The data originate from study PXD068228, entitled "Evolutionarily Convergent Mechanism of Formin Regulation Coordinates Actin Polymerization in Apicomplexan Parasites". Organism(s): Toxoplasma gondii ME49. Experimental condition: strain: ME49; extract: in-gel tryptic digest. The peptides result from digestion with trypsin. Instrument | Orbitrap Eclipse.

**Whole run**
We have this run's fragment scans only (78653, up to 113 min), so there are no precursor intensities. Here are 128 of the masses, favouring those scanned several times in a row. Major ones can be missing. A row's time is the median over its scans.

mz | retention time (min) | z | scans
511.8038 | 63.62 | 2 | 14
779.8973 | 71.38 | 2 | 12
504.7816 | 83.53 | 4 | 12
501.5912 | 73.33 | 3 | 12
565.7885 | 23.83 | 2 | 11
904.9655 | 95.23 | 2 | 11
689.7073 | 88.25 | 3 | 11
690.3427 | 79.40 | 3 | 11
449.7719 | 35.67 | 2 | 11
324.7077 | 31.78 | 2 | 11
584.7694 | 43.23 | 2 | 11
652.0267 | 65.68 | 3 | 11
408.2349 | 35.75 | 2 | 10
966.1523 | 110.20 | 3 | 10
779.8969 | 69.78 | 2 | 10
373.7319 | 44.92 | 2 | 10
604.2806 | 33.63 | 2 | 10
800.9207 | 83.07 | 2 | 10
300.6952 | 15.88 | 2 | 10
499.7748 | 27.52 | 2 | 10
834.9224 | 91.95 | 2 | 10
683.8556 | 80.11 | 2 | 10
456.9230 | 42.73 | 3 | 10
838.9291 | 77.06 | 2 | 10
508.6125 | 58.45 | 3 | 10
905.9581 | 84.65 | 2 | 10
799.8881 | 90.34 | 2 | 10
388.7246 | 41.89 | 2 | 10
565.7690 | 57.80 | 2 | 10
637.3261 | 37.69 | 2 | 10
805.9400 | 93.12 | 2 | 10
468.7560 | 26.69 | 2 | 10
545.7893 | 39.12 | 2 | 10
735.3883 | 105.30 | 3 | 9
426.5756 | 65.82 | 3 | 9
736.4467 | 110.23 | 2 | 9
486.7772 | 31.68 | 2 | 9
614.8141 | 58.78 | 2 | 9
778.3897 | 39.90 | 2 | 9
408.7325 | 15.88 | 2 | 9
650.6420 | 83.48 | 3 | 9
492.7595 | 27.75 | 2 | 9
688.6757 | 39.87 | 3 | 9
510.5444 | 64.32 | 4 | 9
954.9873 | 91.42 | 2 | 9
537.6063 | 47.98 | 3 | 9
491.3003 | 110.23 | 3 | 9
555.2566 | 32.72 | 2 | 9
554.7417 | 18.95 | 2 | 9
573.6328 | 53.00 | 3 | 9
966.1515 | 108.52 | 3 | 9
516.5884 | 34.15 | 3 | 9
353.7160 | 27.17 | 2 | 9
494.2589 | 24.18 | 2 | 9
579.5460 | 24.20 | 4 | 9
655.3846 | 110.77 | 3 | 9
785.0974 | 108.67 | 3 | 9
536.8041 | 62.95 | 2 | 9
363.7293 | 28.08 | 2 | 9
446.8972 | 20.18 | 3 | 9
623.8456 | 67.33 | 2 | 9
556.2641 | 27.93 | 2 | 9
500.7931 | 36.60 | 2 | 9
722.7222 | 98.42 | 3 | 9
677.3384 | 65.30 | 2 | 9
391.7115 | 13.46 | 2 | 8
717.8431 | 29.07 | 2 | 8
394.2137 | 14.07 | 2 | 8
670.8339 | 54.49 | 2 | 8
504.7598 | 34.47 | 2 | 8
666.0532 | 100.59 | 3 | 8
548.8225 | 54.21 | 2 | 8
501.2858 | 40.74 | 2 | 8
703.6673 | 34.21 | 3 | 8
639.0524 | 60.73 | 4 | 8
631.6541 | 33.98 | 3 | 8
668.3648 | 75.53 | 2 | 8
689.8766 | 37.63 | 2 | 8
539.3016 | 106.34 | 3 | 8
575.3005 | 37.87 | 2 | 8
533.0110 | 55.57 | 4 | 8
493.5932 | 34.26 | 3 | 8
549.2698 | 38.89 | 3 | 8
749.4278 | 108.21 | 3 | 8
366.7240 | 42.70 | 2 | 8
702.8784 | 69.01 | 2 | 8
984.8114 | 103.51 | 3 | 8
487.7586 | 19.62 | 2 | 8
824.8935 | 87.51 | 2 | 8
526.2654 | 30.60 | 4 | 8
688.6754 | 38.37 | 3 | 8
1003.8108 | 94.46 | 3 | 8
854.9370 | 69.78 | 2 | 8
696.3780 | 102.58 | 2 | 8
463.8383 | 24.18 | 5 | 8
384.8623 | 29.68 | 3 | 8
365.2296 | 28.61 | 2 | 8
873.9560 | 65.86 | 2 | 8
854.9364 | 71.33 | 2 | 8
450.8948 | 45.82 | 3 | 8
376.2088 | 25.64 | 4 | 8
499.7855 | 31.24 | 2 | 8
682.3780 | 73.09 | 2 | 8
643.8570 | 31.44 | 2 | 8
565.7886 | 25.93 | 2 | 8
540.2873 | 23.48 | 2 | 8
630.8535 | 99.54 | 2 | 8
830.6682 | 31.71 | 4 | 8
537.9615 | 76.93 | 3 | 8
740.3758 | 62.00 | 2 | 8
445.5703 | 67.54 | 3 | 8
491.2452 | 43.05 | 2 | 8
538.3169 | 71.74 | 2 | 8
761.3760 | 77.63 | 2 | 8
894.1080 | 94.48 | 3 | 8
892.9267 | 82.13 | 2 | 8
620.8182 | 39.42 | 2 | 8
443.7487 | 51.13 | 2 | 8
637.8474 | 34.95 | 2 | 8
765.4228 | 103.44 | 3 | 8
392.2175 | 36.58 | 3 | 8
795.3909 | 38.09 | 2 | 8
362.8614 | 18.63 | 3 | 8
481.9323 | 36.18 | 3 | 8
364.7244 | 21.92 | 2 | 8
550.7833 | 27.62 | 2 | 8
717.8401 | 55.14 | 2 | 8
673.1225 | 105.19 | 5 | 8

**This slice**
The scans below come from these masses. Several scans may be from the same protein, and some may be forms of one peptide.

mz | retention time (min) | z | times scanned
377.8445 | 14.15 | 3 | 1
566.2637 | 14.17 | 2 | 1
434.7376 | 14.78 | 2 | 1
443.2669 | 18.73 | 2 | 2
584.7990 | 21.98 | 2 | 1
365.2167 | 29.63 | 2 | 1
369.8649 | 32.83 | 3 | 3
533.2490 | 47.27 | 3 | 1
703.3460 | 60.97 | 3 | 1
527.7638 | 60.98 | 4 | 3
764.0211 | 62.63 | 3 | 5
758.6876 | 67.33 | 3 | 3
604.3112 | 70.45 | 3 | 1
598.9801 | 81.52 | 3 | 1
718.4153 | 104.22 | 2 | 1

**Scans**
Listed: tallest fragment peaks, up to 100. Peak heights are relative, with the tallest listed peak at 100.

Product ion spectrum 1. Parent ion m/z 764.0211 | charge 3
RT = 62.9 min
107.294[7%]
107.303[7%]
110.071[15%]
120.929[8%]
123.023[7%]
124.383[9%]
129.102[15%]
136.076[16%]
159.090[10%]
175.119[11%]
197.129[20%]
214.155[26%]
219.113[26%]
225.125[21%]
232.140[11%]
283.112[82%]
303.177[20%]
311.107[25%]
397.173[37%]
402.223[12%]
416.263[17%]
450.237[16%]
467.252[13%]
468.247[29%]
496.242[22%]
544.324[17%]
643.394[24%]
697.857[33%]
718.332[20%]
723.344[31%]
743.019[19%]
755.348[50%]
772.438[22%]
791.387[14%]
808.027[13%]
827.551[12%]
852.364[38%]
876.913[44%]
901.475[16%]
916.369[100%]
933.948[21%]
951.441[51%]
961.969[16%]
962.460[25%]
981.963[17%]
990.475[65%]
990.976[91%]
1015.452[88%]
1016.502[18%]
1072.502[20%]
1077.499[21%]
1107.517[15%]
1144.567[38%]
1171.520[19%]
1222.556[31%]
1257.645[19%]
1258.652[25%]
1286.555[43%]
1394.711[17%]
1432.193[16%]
Peptide candidates:
1. M[Oxidation]YGGLGDGEHLENEEVQIAGR (confidence 99%)
Fragment ions:
110.071	H immonium
136.076	Y immonium
175.119	y1
232.140	y2
283.112	a2
303.177	y3
311.107	b2
416.263	y4
544.324	y5
643.394	y6
697.857	y12^2+
772.438	y7
876.913	y16^2+
901.475	y8
961.969	y18^2+
981.963	y19-17^2+
990.475	y19^2+
990.976	y19^2+ M+1
1144.567	y10
1257.645	y11
1258.652	y11 M+1
1394.711	y12

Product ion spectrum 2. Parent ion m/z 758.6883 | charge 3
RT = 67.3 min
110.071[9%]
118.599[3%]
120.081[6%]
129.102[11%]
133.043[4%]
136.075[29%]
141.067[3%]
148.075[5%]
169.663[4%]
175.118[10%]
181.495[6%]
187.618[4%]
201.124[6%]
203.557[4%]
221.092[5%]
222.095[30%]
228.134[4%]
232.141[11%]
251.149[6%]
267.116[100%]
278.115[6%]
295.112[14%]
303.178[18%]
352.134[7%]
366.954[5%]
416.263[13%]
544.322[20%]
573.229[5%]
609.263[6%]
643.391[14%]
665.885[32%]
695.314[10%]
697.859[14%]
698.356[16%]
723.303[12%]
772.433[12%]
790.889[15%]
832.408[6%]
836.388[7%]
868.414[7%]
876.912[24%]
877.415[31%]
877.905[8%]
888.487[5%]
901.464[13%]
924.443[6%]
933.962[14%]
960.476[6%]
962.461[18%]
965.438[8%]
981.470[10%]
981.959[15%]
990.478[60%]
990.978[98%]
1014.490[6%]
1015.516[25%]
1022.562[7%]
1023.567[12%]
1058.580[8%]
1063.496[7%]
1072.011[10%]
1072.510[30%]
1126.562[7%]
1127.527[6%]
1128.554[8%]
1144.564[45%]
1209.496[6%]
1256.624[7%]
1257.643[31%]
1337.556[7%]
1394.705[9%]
Compared with scan 1, the neutral mass is about 16.00 Da lighter. Shared peaks include that scan's y6, y7, y10, y11, y12, y12^2+, y16^2+ and y19^2+. Shifted by that mass: scan 1's b2 to 295.112.
Peptide candidates:
1. MYGGLGDGEHLENEEVQIAGR (confidence 99%)
Fragment ions:
110.071	H immonium
136.075	Y immonium
175.118	y1
221.092	internal YG
228.134	internal VQ
232.141	y2
251.149	internal HL
267.116	a2
278.115	internal YGG
295.112	b2
303.178	y3
352.134	b3
416.263	y4
544.322	y5
643.391	y6
697.859	y12^2+
698.356	y12^2+ M+1
772.433	y7
790.889	y14^2+
876.912	y16^2+
877.415	y16^2+ M+1
924.443	y17-18^2+
981.470	y19-18^2+
981.959	y19-17^2+
990.478	y19^2+
990.978	y19^2+ M+1
1015.516	y9
1063.496	y20-17^2+
1072.011	y20^2+
1126.562	y10-18
1127.527	y10-17
1144.564	y10
1257.643	y11
1394.705	y12

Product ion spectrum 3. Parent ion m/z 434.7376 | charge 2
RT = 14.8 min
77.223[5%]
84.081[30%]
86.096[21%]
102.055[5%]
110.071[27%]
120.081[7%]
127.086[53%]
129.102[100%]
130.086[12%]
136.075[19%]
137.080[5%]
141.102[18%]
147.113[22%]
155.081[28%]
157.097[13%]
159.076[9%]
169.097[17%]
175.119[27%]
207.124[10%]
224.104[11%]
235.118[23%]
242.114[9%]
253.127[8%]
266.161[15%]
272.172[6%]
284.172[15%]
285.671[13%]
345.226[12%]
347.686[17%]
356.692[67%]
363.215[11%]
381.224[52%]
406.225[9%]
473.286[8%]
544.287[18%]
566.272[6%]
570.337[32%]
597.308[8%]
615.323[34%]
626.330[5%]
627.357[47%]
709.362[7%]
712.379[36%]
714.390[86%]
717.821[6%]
Peptide candidates:
1. GVPAYPHK (confidence 99%)
Fragment ions:
84.081	K-17 immonium
110.071	H immonium
129.102	a2
130.086	y1-17
136.075	Y immonium
137.080	Y immonium M+1
141.102	internal PA-28
147.113	y1
157.097	b2
169.097	internal PA
207.124	internal PH-28
235.118	internal PH
266.161	y2-18
284.172	y2
356.692	y6^2+
363.215	y3-18
381.224	y3
406.225	y7^2+
544.287	y4
566.272	internal PAYPH
615.323	y5
712.379	y6

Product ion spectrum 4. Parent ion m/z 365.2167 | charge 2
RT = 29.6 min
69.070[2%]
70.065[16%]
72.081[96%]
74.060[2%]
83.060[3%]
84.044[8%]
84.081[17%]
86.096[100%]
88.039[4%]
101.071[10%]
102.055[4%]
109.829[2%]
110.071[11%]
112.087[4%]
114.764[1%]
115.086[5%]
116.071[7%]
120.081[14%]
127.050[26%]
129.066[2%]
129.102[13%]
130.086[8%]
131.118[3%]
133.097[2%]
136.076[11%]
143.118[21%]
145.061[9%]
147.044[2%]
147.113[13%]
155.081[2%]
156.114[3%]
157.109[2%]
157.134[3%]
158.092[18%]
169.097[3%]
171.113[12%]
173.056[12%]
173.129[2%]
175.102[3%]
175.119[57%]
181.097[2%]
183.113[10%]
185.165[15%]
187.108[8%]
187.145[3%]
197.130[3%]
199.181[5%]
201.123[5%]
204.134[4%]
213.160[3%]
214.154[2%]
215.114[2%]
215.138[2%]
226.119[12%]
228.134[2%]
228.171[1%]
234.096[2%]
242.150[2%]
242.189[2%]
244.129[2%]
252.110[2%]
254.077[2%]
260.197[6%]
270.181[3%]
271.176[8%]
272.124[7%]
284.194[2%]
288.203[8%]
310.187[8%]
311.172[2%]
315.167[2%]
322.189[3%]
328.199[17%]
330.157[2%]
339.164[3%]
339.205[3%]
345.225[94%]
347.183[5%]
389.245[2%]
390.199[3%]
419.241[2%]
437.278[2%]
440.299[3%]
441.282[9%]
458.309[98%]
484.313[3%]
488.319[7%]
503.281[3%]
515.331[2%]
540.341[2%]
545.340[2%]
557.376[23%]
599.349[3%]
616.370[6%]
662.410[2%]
Peptide candidates:
1. GDVIGIR (confidence 98%)
Fragment ions:
72.081	V immonium
86.096	L/I immonium
88.039	D immonium
112.087	R-17 immonium
143.118	internal IG-28
145.061	a2
157.109	y1-18
158.092	y1-17
171.113	internal IG
173.056	b2
175.119	y1
185.165	internal VI-28
213.160	internal VI
244.129	a3
270.181	internal VIG
271.176	y2-17
272.124	b3
288.203	y2
328.199	y3-17
345.225	y3
440.299	y4-18
441.282	y4-17
458.309	y4
557.376	y5

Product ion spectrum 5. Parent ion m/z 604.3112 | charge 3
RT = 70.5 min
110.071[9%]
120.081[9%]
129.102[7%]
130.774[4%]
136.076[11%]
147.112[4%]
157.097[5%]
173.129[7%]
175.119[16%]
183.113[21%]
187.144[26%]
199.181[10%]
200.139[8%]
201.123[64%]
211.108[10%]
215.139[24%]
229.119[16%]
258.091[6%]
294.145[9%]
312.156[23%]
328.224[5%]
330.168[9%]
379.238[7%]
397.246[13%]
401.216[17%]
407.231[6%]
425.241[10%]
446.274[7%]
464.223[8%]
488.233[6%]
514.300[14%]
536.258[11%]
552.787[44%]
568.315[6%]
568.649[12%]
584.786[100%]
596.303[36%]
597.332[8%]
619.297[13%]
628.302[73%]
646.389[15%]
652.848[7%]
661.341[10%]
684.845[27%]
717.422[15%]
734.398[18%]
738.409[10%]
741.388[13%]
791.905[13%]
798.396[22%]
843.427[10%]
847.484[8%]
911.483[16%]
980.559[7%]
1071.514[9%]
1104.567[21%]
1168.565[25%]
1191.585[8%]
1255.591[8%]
Peptide candidates:
1. EVTLLSPC[Carbamidomethyl]LHM[Oxidation]LPER (confidence 99%)
Fragment ions:
110.071	H immonium
175.119	y1
187.144	internal TL-28
201.123	a2
211.108	b2-18
215.139	internal TL
229.119	b2
258.091	internal PC[Carbamidomethyl]
312.156	b3-18
328.224	internal TLL
330.168	b3
401.216	y3
425.241	b4-18
514.300	y4
536.258	y8^2+
552.787	y9-64^2+
584.786	y9^2+
596.303	y10-64^2+
619.297	y10-18^2+
628.302	y10^2+
652.848	y11-64^2+
661.341	y5
684.845	y11^2+
734.398	y6-64
741.388	y12^2+
791.905	y13^2+
798.396	y6
847.484	y7-64
911.483	y7
1071.514	y8
1104.567	y9-64
1168.565	y9
1255.591	y10

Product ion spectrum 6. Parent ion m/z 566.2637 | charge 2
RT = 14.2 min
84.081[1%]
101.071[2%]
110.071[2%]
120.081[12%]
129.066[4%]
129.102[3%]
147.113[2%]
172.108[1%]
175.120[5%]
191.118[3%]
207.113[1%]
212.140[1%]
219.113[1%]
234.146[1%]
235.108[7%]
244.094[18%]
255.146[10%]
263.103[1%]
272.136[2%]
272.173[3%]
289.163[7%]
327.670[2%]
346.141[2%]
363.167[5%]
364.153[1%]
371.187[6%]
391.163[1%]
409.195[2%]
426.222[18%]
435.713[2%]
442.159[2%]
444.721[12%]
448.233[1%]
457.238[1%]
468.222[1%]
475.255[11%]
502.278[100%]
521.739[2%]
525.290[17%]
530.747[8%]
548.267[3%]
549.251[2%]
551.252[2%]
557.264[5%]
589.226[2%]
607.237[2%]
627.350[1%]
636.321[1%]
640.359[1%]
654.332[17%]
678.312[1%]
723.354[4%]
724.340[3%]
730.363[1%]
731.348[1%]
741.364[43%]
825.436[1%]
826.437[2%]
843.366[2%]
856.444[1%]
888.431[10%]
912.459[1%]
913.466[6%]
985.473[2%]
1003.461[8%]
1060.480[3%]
Peptide candidates:
1. AGDFSEVHNR (confidence 99%)
Fragment ions:
101.071	a2
110.071	H immonium
120.081	F immonium
129.066	b2
175.120	y1
207.113	internal FS-28
235.108	internal FS
244.094	b3
263.103	internal DF
272.136	y2-17
289.163	y2
327.670	y5^2+
346.141	internal FSE-18
363.167	a4
364.153	internal FSE
371.187	y6^2+
391.163	b4
409.195	y3-17
426.222	y3
435.713	y7-18^2+
444.721	y7^2+
521.739	y9-18^2+
525.290	y4
530.747	y9^2+
557.264	precursor-18^2+
589.226	b6-18
607.237	b6
636.321	y5-18
654.332	y5
723.354	y6-18
724.340	y6-17
741.364	y6
843.366	b8
888.431	y7
1003.461	y8
1060.480	y9

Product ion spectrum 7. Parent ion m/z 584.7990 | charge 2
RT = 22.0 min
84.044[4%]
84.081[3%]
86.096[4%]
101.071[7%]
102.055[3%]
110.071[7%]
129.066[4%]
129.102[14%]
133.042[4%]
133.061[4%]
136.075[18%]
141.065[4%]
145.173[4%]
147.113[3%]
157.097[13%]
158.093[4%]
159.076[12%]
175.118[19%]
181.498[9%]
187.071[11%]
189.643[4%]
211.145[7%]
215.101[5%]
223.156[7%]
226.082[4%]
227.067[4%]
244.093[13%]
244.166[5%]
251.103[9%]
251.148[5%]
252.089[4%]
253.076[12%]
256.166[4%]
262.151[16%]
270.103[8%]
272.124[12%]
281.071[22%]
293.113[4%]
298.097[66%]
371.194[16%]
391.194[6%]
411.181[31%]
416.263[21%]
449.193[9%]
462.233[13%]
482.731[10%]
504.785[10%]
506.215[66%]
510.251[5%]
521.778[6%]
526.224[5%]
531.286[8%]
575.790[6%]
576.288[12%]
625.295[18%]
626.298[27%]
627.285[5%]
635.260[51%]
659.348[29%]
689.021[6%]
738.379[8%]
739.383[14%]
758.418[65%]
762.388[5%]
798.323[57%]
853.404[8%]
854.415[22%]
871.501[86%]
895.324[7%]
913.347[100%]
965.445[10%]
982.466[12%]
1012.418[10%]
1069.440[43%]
Peptide candidates:
1. C[Carbamidomethyl]HLVQDLQR (confidence 99%)
Fragment ions:
84.044	Q-17 immonium
86.096	L/I immonium
101.071	Q immonium
110.071	H immonium
133.042	a1
158.093	y1-17
175.118	y1
270.103	a2
298.097	b2
411.181	b3
416.263	y3
504.785	y8^2+
510.251	b4
531.286	y4
575.790	precursor-18^2+
576.288	precursor-17^2+
659.348	y5
758.418	y6
871.501	y7
Looks chimeric with: GEQDLYAESR, charge 2, m/z 584.27; its peaks: b2 187.071, y2 262.151, y3 391.194, y4 462.233, y5 625.295, y6 738.379, y7 853.404

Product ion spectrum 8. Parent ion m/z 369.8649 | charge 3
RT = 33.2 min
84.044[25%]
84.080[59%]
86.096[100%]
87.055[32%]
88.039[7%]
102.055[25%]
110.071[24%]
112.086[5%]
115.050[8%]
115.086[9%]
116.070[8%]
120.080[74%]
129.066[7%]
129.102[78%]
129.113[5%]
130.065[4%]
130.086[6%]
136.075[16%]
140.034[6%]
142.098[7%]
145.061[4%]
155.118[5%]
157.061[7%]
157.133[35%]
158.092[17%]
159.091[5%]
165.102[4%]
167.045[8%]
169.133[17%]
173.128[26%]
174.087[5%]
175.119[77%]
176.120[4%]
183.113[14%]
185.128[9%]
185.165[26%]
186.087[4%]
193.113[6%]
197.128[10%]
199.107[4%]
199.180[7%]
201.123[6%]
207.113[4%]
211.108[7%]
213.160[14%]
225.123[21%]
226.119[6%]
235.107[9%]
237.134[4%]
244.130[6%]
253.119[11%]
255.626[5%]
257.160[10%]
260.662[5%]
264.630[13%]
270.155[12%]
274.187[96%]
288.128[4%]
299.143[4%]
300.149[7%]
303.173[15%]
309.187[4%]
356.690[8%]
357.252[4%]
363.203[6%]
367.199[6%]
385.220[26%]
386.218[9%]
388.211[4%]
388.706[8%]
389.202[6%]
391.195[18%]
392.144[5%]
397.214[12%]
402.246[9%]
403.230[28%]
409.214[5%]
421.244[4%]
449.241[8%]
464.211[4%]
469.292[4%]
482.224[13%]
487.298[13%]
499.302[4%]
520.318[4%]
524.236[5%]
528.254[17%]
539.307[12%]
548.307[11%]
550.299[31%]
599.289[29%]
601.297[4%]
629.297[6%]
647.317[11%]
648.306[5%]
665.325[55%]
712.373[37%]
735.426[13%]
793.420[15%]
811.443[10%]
Peptide candidates:
1. NSLKDFEVR (confidence 99%)
Fragment ions:
84.044	E-18 immonium
84.080	K-17 immonium
86.096	L/I immonium
87.055	a1
88.039	D immonium
102.055	E immonium
112.086	R-17 immonium
120.080	F immonium
129.113	R immonium
158.092	y1-17
173.128	internal SL-28
174.087	a2
175.119	y1
176.120	y1 M+1
183.113	internal SL-18
193.113	y3-18^2+
201.123	internal SL
244.130	internal KD
257.160	y2-17
274.187	y2
385.220	y3-18
388.211	y6-18^2+
391.195	internal KDF
392.144	internal DFE
397.214	y6^2+
403.230	y3
550.299	y4
647.317	y5-18
665.325	y5
793.420	y6

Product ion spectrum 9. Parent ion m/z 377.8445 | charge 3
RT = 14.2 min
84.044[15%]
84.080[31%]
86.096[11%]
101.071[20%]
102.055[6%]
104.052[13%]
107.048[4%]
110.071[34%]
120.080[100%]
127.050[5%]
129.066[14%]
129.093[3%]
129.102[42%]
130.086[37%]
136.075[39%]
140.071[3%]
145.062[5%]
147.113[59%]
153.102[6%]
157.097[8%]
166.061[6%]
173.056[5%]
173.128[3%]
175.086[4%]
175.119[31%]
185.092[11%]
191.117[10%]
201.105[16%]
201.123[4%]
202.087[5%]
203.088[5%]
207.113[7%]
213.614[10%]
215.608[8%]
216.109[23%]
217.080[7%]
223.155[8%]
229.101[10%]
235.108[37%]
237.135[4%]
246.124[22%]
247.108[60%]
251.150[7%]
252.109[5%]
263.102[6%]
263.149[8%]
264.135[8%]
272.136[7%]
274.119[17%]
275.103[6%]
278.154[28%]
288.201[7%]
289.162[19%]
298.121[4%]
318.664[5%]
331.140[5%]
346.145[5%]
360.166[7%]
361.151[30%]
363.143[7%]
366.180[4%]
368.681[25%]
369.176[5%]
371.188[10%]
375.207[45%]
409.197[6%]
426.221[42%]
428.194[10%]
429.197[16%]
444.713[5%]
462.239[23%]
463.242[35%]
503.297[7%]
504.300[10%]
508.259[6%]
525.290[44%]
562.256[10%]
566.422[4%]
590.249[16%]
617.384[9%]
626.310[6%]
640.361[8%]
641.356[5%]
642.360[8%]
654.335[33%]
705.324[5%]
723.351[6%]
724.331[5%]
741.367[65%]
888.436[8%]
The same neutral mass as scan 6, in a different charge state and at about the same time. Shared peaks include that scan's y2, y3, y4, y5, y6, y6^2+, y7 and y7^2+.
Peptide candidates:
1. AGDFSEVHNR (confidence 99%)
Fragment ions:
84.044	E-18 immonium
101.071	a2
102.055	E immonium
110.071	H immonium
120.080	F immonium
129.066	b2
175.119	y1
213.614	y3^2+
263.149	y4^2+
272.136	y2-17
289.162	y2
318.664	y5-18^2+
366.180	internal EVH
371.188	y6^2+
409.197	y3-17
426.221	y3
444.713	y7^2+
508.259	y4-17
525.290	y4
654.335	y5
723.351	y6-18
724.331	y6-17
741.367	y6
888.436	y7

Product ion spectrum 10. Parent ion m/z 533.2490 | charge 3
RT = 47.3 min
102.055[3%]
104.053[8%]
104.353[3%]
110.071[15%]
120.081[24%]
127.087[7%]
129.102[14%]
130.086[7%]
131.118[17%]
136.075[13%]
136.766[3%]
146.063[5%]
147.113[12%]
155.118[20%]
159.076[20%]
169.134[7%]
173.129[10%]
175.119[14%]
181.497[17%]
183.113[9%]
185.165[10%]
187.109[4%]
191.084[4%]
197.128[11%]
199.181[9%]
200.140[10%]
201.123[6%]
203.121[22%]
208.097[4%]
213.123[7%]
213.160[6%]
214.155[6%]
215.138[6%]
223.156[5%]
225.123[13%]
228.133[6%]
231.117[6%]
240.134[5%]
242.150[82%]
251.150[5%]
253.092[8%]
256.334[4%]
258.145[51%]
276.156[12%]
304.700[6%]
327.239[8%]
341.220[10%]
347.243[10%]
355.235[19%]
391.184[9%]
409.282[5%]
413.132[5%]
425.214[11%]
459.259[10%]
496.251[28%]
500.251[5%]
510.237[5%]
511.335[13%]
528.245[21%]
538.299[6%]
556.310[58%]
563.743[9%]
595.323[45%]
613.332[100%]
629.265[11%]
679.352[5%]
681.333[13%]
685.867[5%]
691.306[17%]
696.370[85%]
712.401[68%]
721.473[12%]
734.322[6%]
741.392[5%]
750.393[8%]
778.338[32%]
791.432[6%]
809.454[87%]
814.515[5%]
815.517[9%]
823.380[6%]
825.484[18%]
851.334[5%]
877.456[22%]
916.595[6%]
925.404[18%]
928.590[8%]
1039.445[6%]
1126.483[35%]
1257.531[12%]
Peptide candidates:
1. IQVMSNFSYHDEK (confidence 99%)
Fragment ions:
102.055	E immonium
104.053	M immonium
110.071	H immonium
120.081	F immonium
129.102	y1-18
130.086	y1-17
136.075	Y immonium
147.113	y1
214.155	a2
225.123	b2-17
242.150	b2
258.145	y2-18
276.156	y2
341.220	b3
391.184	y3
510.237	y4-18
528.245	y4
563.743	y9^2+
629.265	y10^2+
691.306	y5
734.322	y12-17^2+
778.338	y6
925.404	y7
1039.445	y8
1126.483	y9
1257.531	y10
Looks chimeric with: GALLVGPPGTGK, charge 2, m/z 533.82; its peaks: b4 355.235, y5 459.259, y6 556.310, y7 613.332, y8 712.401, y9 825.484

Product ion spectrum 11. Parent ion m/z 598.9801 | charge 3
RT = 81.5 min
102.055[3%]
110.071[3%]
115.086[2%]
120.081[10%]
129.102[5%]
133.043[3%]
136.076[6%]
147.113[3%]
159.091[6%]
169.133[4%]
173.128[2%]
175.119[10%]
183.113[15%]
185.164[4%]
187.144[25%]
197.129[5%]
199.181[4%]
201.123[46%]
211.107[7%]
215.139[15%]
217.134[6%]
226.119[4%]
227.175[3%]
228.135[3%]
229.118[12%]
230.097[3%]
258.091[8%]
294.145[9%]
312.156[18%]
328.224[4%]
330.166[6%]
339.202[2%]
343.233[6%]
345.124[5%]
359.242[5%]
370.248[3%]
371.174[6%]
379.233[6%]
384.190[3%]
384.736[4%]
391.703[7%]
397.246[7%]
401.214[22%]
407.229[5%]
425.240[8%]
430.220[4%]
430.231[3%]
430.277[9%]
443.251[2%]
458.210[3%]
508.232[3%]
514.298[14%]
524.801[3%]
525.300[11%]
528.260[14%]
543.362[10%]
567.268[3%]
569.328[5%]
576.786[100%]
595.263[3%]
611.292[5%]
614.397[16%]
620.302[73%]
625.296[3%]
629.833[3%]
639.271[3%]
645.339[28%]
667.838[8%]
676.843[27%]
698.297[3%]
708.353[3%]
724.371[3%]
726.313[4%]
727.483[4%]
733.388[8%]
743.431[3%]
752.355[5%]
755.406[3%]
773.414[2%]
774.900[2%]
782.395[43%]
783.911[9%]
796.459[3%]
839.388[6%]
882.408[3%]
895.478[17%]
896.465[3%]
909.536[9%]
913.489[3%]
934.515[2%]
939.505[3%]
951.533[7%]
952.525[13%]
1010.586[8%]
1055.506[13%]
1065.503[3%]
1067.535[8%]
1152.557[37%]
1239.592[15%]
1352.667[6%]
Compared with scan 5, the neutral mass is about 15.99 Da lighter. Shared peaks include that scan's b2, b3, y1, y3 and y4. Shifted by that mass, divided by the ion's charge: scan 5's y5 to 645.339, y6 to 782.395, y7 to 895.478, y8 to 1055.506, y8^2+ to 528.260.
Peptide candidates:
1. EVTLLSPC[Carbamidomethyl]LHMLPER (confidence 99%)
Fragment ions:
102.055	a1
110.071	H immonium
133.043	C(cam) immonium
175.119	y1
187.144	internal TL-28
197.129	internal TL-18
199.181	internal LL-28
201.123	a2
211.107	b2-18
215.139	internal TL
227.175	internal LL
229.118	b2
230.097	internal PC[Carbamidomethyl]-28
258.091	internal PC[Carbamidomethyl]
312.156	b3-18
328.224	internal TLL
330.166	b3
345.124	internal SPC[Carbamidomethyl]
371.174	internal PC[Carbamidomethyl]L
384.190	y3-17
391.703	y6^2+
401.214	y3
425.240	b4-18
443.251	b4
458.210	internal LSPC[Carbamidomethyl]
508.232	internal PC[Carbamidomethyl]LH
514.298	y4
528.260	y8^2+
576.786	y9^2+
611.292	y10-18^2+
620.302	y10^2+
639.271	internal PC[Carbamidomethyl]LHM
645.339	y5
667.838	y11-18^2+
676.843	y11^2+
733.388	y12^2+
752.355	internal PC[Carbamidomethyl]LHML
774.900	y13-18^2+
782.395	y6
783.911	y13^2+
895.478	y7
1055.506	y8
1152.557	y9
1239.592	y10
Looks chimeric with: WTLNLPEPVK, charge 2, m/z 598.84; its peaks: y1 147.113, y3 343.233, y5 569.328, y7 796.459, y8 909.536, y9 1010.586

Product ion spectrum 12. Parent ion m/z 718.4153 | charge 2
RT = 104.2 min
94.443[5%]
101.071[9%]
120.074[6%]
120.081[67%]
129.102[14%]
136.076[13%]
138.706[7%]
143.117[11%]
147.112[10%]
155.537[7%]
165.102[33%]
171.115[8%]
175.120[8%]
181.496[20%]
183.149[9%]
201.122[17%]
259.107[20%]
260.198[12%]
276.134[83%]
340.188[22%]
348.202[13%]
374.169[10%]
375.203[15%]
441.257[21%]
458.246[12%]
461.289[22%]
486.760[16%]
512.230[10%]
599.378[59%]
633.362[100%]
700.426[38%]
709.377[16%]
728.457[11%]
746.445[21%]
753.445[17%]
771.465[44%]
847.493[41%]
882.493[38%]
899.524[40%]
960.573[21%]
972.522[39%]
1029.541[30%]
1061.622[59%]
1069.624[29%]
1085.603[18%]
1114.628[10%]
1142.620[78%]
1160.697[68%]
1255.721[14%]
Peptide candidates:
1. FQVTLTIPEFIK (confidence 99%)
Fragment ions:
101.071	Q immonium
120.081	F immonium
129.102	y1-18
147.112	y1
201.122	internal VT
259.107	b2-17
260.198	y2
276.134	b2
340.188	internal IPE
374.169	internal PEF
375.203	b3
458.246	b4-18
633.362	y5
746.445	y6
847.493	y7
960.573	y8
1061.622	y9
1160.697	y10

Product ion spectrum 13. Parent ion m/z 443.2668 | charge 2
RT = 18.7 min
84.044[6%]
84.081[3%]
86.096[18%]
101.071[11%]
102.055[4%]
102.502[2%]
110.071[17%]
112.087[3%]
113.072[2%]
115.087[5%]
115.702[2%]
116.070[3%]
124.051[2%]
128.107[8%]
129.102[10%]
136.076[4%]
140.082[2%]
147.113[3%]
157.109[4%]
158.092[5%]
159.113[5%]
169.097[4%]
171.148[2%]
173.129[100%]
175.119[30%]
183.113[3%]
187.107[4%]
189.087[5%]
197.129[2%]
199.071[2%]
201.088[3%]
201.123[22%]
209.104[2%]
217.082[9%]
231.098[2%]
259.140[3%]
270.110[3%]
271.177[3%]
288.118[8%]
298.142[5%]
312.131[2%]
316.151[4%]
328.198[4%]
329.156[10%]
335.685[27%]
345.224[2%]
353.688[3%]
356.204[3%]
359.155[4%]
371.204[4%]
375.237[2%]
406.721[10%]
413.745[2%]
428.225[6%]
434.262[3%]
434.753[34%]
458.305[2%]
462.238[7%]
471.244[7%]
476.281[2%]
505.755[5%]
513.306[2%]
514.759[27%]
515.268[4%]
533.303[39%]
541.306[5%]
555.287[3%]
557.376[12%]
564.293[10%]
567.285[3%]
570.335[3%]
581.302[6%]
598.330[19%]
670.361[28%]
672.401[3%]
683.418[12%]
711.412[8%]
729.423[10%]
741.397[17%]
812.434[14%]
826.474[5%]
Relative to scan 4, the neutral mass is about 156.10 Da heavier. Recurring here: that scan's y1, y3, y4 and y5. Shifted by that mass: that scan's b2 to 329.156 (b3 here), b3 to 428.225 (b4 here).
Peptide candidates:
1. RGDVIGIR (confidence 99%)
Fragment ions:
86.096	L/I immonium
112.087	R-17 immonium
157.109	y1-18
158.092	y1-17
175.119	y1
271.177	y2-17
312.131	b3-17
328.198	y3-17
329.156	b3
345.224	y3
356.204	b7^2+
428.225	b4
434.262	precursor-18^2+
434.753	precursor-17^2+
458.305	y4
541.306	b5
557.376	y5
570.335	a6
581.302	b6-17
598.330	b6
672.401	y6
683.418	a7
711.412	b7
729.423	y7
Looks chimeric with: TVVSEAAHGTVTR, charge 3, m/z 443.24; its peaks: b2 201.123, y4 476.281, y5 533.303, y6 670.361, y7 741.397, y8 812.434

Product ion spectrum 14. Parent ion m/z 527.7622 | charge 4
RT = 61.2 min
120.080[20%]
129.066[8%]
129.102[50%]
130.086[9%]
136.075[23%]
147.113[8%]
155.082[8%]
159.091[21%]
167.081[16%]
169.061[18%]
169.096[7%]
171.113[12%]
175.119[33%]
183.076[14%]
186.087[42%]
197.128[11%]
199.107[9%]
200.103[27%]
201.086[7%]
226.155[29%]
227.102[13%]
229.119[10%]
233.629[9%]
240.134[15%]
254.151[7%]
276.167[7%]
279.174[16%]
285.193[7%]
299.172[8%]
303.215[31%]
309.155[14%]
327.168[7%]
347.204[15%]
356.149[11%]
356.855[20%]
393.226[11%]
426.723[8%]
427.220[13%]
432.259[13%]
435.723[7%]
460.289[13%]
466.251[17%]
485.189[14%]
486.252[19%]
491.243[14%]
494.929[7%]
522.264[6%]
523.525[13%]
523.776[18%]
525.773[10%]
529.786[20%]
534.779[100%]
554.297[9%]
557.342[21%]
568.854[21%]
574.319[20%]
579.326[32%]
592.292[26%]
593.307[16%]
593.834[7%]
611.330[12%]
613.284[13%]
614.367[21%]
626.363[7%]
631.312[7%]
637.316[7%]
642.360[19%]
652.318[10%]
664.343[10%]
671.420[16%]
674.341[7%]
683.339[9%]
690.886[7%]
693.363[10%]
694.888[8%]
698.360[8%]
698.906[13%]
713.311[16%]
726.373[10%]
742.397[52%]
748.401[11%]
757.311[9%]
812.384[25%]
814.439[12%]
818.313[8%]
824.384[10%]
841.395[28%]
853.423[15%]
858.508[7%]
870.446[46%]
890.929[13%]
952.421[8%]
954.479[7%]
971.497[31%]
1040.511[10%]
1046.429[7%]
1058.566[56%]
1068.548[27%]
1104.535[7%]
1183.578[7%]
Peptide candidates:
1. AQKPEEELDPTQYFEKR (confidence 99%)
Fragment ions:
120.080	F immonium
136.075	Y immonium
175.119	y1
183.076	b2-17
200.103	b2
303.215	y2
309.155	internal PTQ-18
327.168	internal PTQ
356.149	internal PEE
356.855	y8^3+
426.723	y6-18^2+
427.220	y6-17^2+
432.259	y3
435.723	y6^2+
485.189	internal PEEE
486.252	y7^2+
525.773	y8-18^2+
534.779	y8^2+
554.297	b5
579.326	y4
592.292	y9^2+
683.339	b6
742.397	y5
812.384	b7
853.423	y6-17
870.446	y6
890.929	y14^2+
954.479	y7-17
971.497	y7
1068.548	y8
1183.578	y9
Looks chimeric with: HHSMTYLAEAGSC[Carbamidomethyl]AAEFAR, charge 4, m/z 527.99; its peaks: y3 393.226, y5 593.307, y6 664.343, b6 757.311

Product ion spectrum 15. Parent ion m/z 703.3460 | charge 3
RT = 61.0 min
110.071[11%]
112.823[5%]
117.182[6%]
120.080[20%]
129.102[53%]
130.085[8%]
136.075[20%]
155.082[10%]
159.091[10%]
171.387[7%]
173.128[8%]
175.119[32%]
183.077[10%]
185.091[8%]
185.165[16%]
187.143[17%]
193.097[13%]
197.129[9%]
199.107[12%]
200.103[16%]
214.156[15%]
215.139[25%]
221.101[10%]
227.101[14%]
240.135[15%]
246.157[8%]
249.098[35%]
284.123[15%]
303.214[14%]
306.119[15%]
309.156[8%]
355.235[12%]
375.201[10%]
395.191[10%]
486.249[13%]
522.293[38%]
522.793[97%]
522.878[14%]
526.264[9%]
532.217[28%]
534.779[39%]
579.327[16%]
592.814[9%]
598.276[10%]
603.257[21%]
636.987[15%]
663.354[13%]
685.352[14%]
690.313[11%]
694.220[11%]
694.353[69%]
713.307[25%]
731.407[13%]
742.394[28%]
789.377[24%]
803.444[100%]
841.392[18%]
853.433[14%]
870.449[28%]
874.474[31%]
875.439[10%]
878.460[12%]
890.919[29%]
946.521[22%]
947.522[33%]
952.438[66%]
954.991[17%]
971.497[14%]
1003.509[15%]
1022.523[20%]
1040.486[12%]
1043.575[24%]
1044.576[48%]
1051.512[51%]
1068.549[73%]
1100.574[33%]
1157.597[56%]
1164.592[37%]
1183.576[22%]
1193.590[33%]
Same neutral mass as scan 14, in a different charge state and at about the same time. The peaks in common include that scan's y5, y6, y7, y7^2+, y8, y8^2+, y9 and y14^2+.
Peptide candidates:
1. AQKPEEELDPTQYFEKR (confidence 99%)
Fragment ions:
120.080	F immonium
136.075	Y immonium
175.119	y1
183.077	b2-17
200.103	b2
303.214	y2
486.249	y7^2+
526.264	y8-17^2+
534.779	y8^2+
579.327	y4
598.276	internal PEEEL
636.987	y15^3+
742.394	y5
870.449	y6
890.919	y14^2+
971.497	y7
1040.486	b9
1051.512	y8-17
1068.549	y8
1183.576	y9
Looks chimeric with: VLGNGSFGVVTEAR, charge 2, m/z 703.38; its peaks: y2 246.157, y3 375.201, y7 731.407, y10 1022.523, y12 1193.590

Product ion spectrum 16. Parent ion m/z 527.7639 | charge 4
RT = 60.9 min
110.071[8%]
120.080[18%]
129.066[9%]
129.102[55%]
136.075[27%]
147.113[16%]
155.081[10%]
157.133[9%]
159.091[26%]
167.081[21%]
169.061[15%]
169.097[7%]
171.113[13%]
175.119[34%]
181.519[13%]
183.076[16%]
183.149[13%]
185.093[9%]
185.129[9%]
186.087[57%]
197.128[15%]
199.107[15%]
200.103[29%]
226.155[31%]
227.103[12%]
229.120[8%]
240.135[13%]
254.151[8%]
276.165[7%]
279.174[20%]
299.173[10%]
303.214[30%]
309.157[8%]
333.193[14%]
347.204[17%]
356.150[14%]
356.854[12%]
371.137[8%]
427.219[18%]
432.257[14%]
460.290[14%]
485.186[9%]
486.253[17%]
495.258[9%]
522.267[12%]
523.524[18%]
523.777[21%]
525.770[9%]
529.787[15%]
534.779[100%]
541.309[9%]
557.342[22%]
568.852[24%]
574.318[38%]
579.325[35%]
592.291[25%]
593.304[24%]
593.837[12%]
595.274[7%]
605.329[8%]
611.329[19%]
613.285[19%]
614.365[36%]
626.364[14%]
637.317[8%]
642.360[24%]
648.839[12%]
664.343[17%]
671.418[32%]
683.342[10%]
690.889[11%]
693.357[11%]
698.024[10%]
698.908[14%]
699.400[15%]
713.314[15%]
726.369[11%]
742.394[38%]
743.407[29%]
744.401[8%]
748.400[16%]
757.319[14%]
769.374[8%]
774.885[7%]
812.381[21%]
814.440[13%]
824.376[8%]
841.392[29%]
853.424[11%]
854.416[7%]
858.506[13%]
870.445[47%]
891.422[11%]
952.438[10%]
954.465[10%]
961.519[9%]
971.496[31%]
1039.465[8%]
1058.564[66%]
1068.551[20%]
Same precursor as scan 14 and at about the same time. The peaks in common include scan 14's y5, y6, y7, y7^2+, y8, y8^2+, y8^3+ and y9^2+.
Peptide candidates:
1. AQKPEEELDPTQYFEKR (confidence 99%)
Fragment ions:
120.080	F immonium
136.075	Y immonium
175.119	y1
183.076	b2-17
200.103	b2
303.214	y2
356.854	y8^3+
427.219	y6-17^2+
432.257	y3
485.186	internal PEEE
486.253	y7^2+
525.770	y8-18^2+
534.779	y8^2+
579.325	y4
592.291	y9^2+
648.839	y10^2+
683.342	b6
742.394	y5
812.381	b7
853.424	y6-17
870.445	y6
954.465	y7-17
971.496	y7
1068.551	y8
Looks chimeric with: HHSMTYLAEAGSC[Carbamidomethyl]AAEFAR, charge 4, m/z 527.99; its peaks: y4 522.267, y5 593.304, y6 664.343, y7 824.376, y10 1039.465

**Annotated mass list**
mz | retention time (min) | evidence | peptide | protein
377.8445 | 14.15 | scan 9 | AGDFSEVHNR | Lysine--tRNA ligase (S8F2I2)
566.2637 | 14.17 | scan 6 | AGDFSEVHNR | Lysine--tRNA ligase (S8F2I2)
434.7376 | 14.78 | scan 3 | GVPAYPHK | Lysine--tRNA ligase (S8F2I2)
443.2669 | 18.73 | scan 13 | RGDVIGIR | Lysine--tRNA ligase (S8F2I2)
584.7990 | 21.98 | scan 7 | C[Carbamidomethyl]HLVQDLQR | Lysine--tRNA ligase (S8F2I2)
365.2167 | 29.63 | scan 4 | GDVIGIR | Lysine--tRNA ligase (S8F2I2)
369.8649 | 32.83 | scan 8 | NSLKDFEVR | Lysine--tRNA ligase (S8F2I2)
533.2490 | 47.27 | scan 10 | IQVMSNFSYHDEK | Lysine--tRNA ligase (S8F2I2)
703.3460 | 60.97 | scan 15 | AQKPEEELDPTQYFEKR | Lysine--tRNA ligase (S8F2I2)
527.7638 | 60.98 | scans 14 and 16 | AQKPEEELDPTQYFEKR | Lysine--tRNA ligase (S8F2I2)
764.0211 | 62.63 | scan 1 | M[Oxidation]YGGLGDGEHLENEEVQIAGR | Lysine--tRNA ligase (S8F2I2)
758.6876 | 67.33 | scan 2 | MYGGLGDGEHLENEEVQIAGR | Lysine--tRNA ligase (S8F2I2)
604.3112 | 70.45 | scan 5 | EVTLLSPC[Carbamidomethyl]LHM[Oxidation]LPER | Lysine--tRNA ligase (S8F2I2)
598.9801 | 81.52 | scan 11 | EVTLLSPC[Carbamidomethyl]LHMLPER | Lysine--tRNA ligase (S8F2I2)
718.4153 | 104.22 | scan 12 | FQVTLTIPEFIK | Lysine--tRNA ligase (S8F2I2)

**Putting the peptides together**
- Scans 1, 2, 3, 4, 5, 6, 7, 8, 9, 10, 11, 12, 13, 14, 15 and 16: 11 peptides of Lysine--tRNA ligase (TGME49_205710, S8F2I2). These scans cover residues 123-148, 150-190, 213-235, 238-245 and 262-285 of its 658 residues.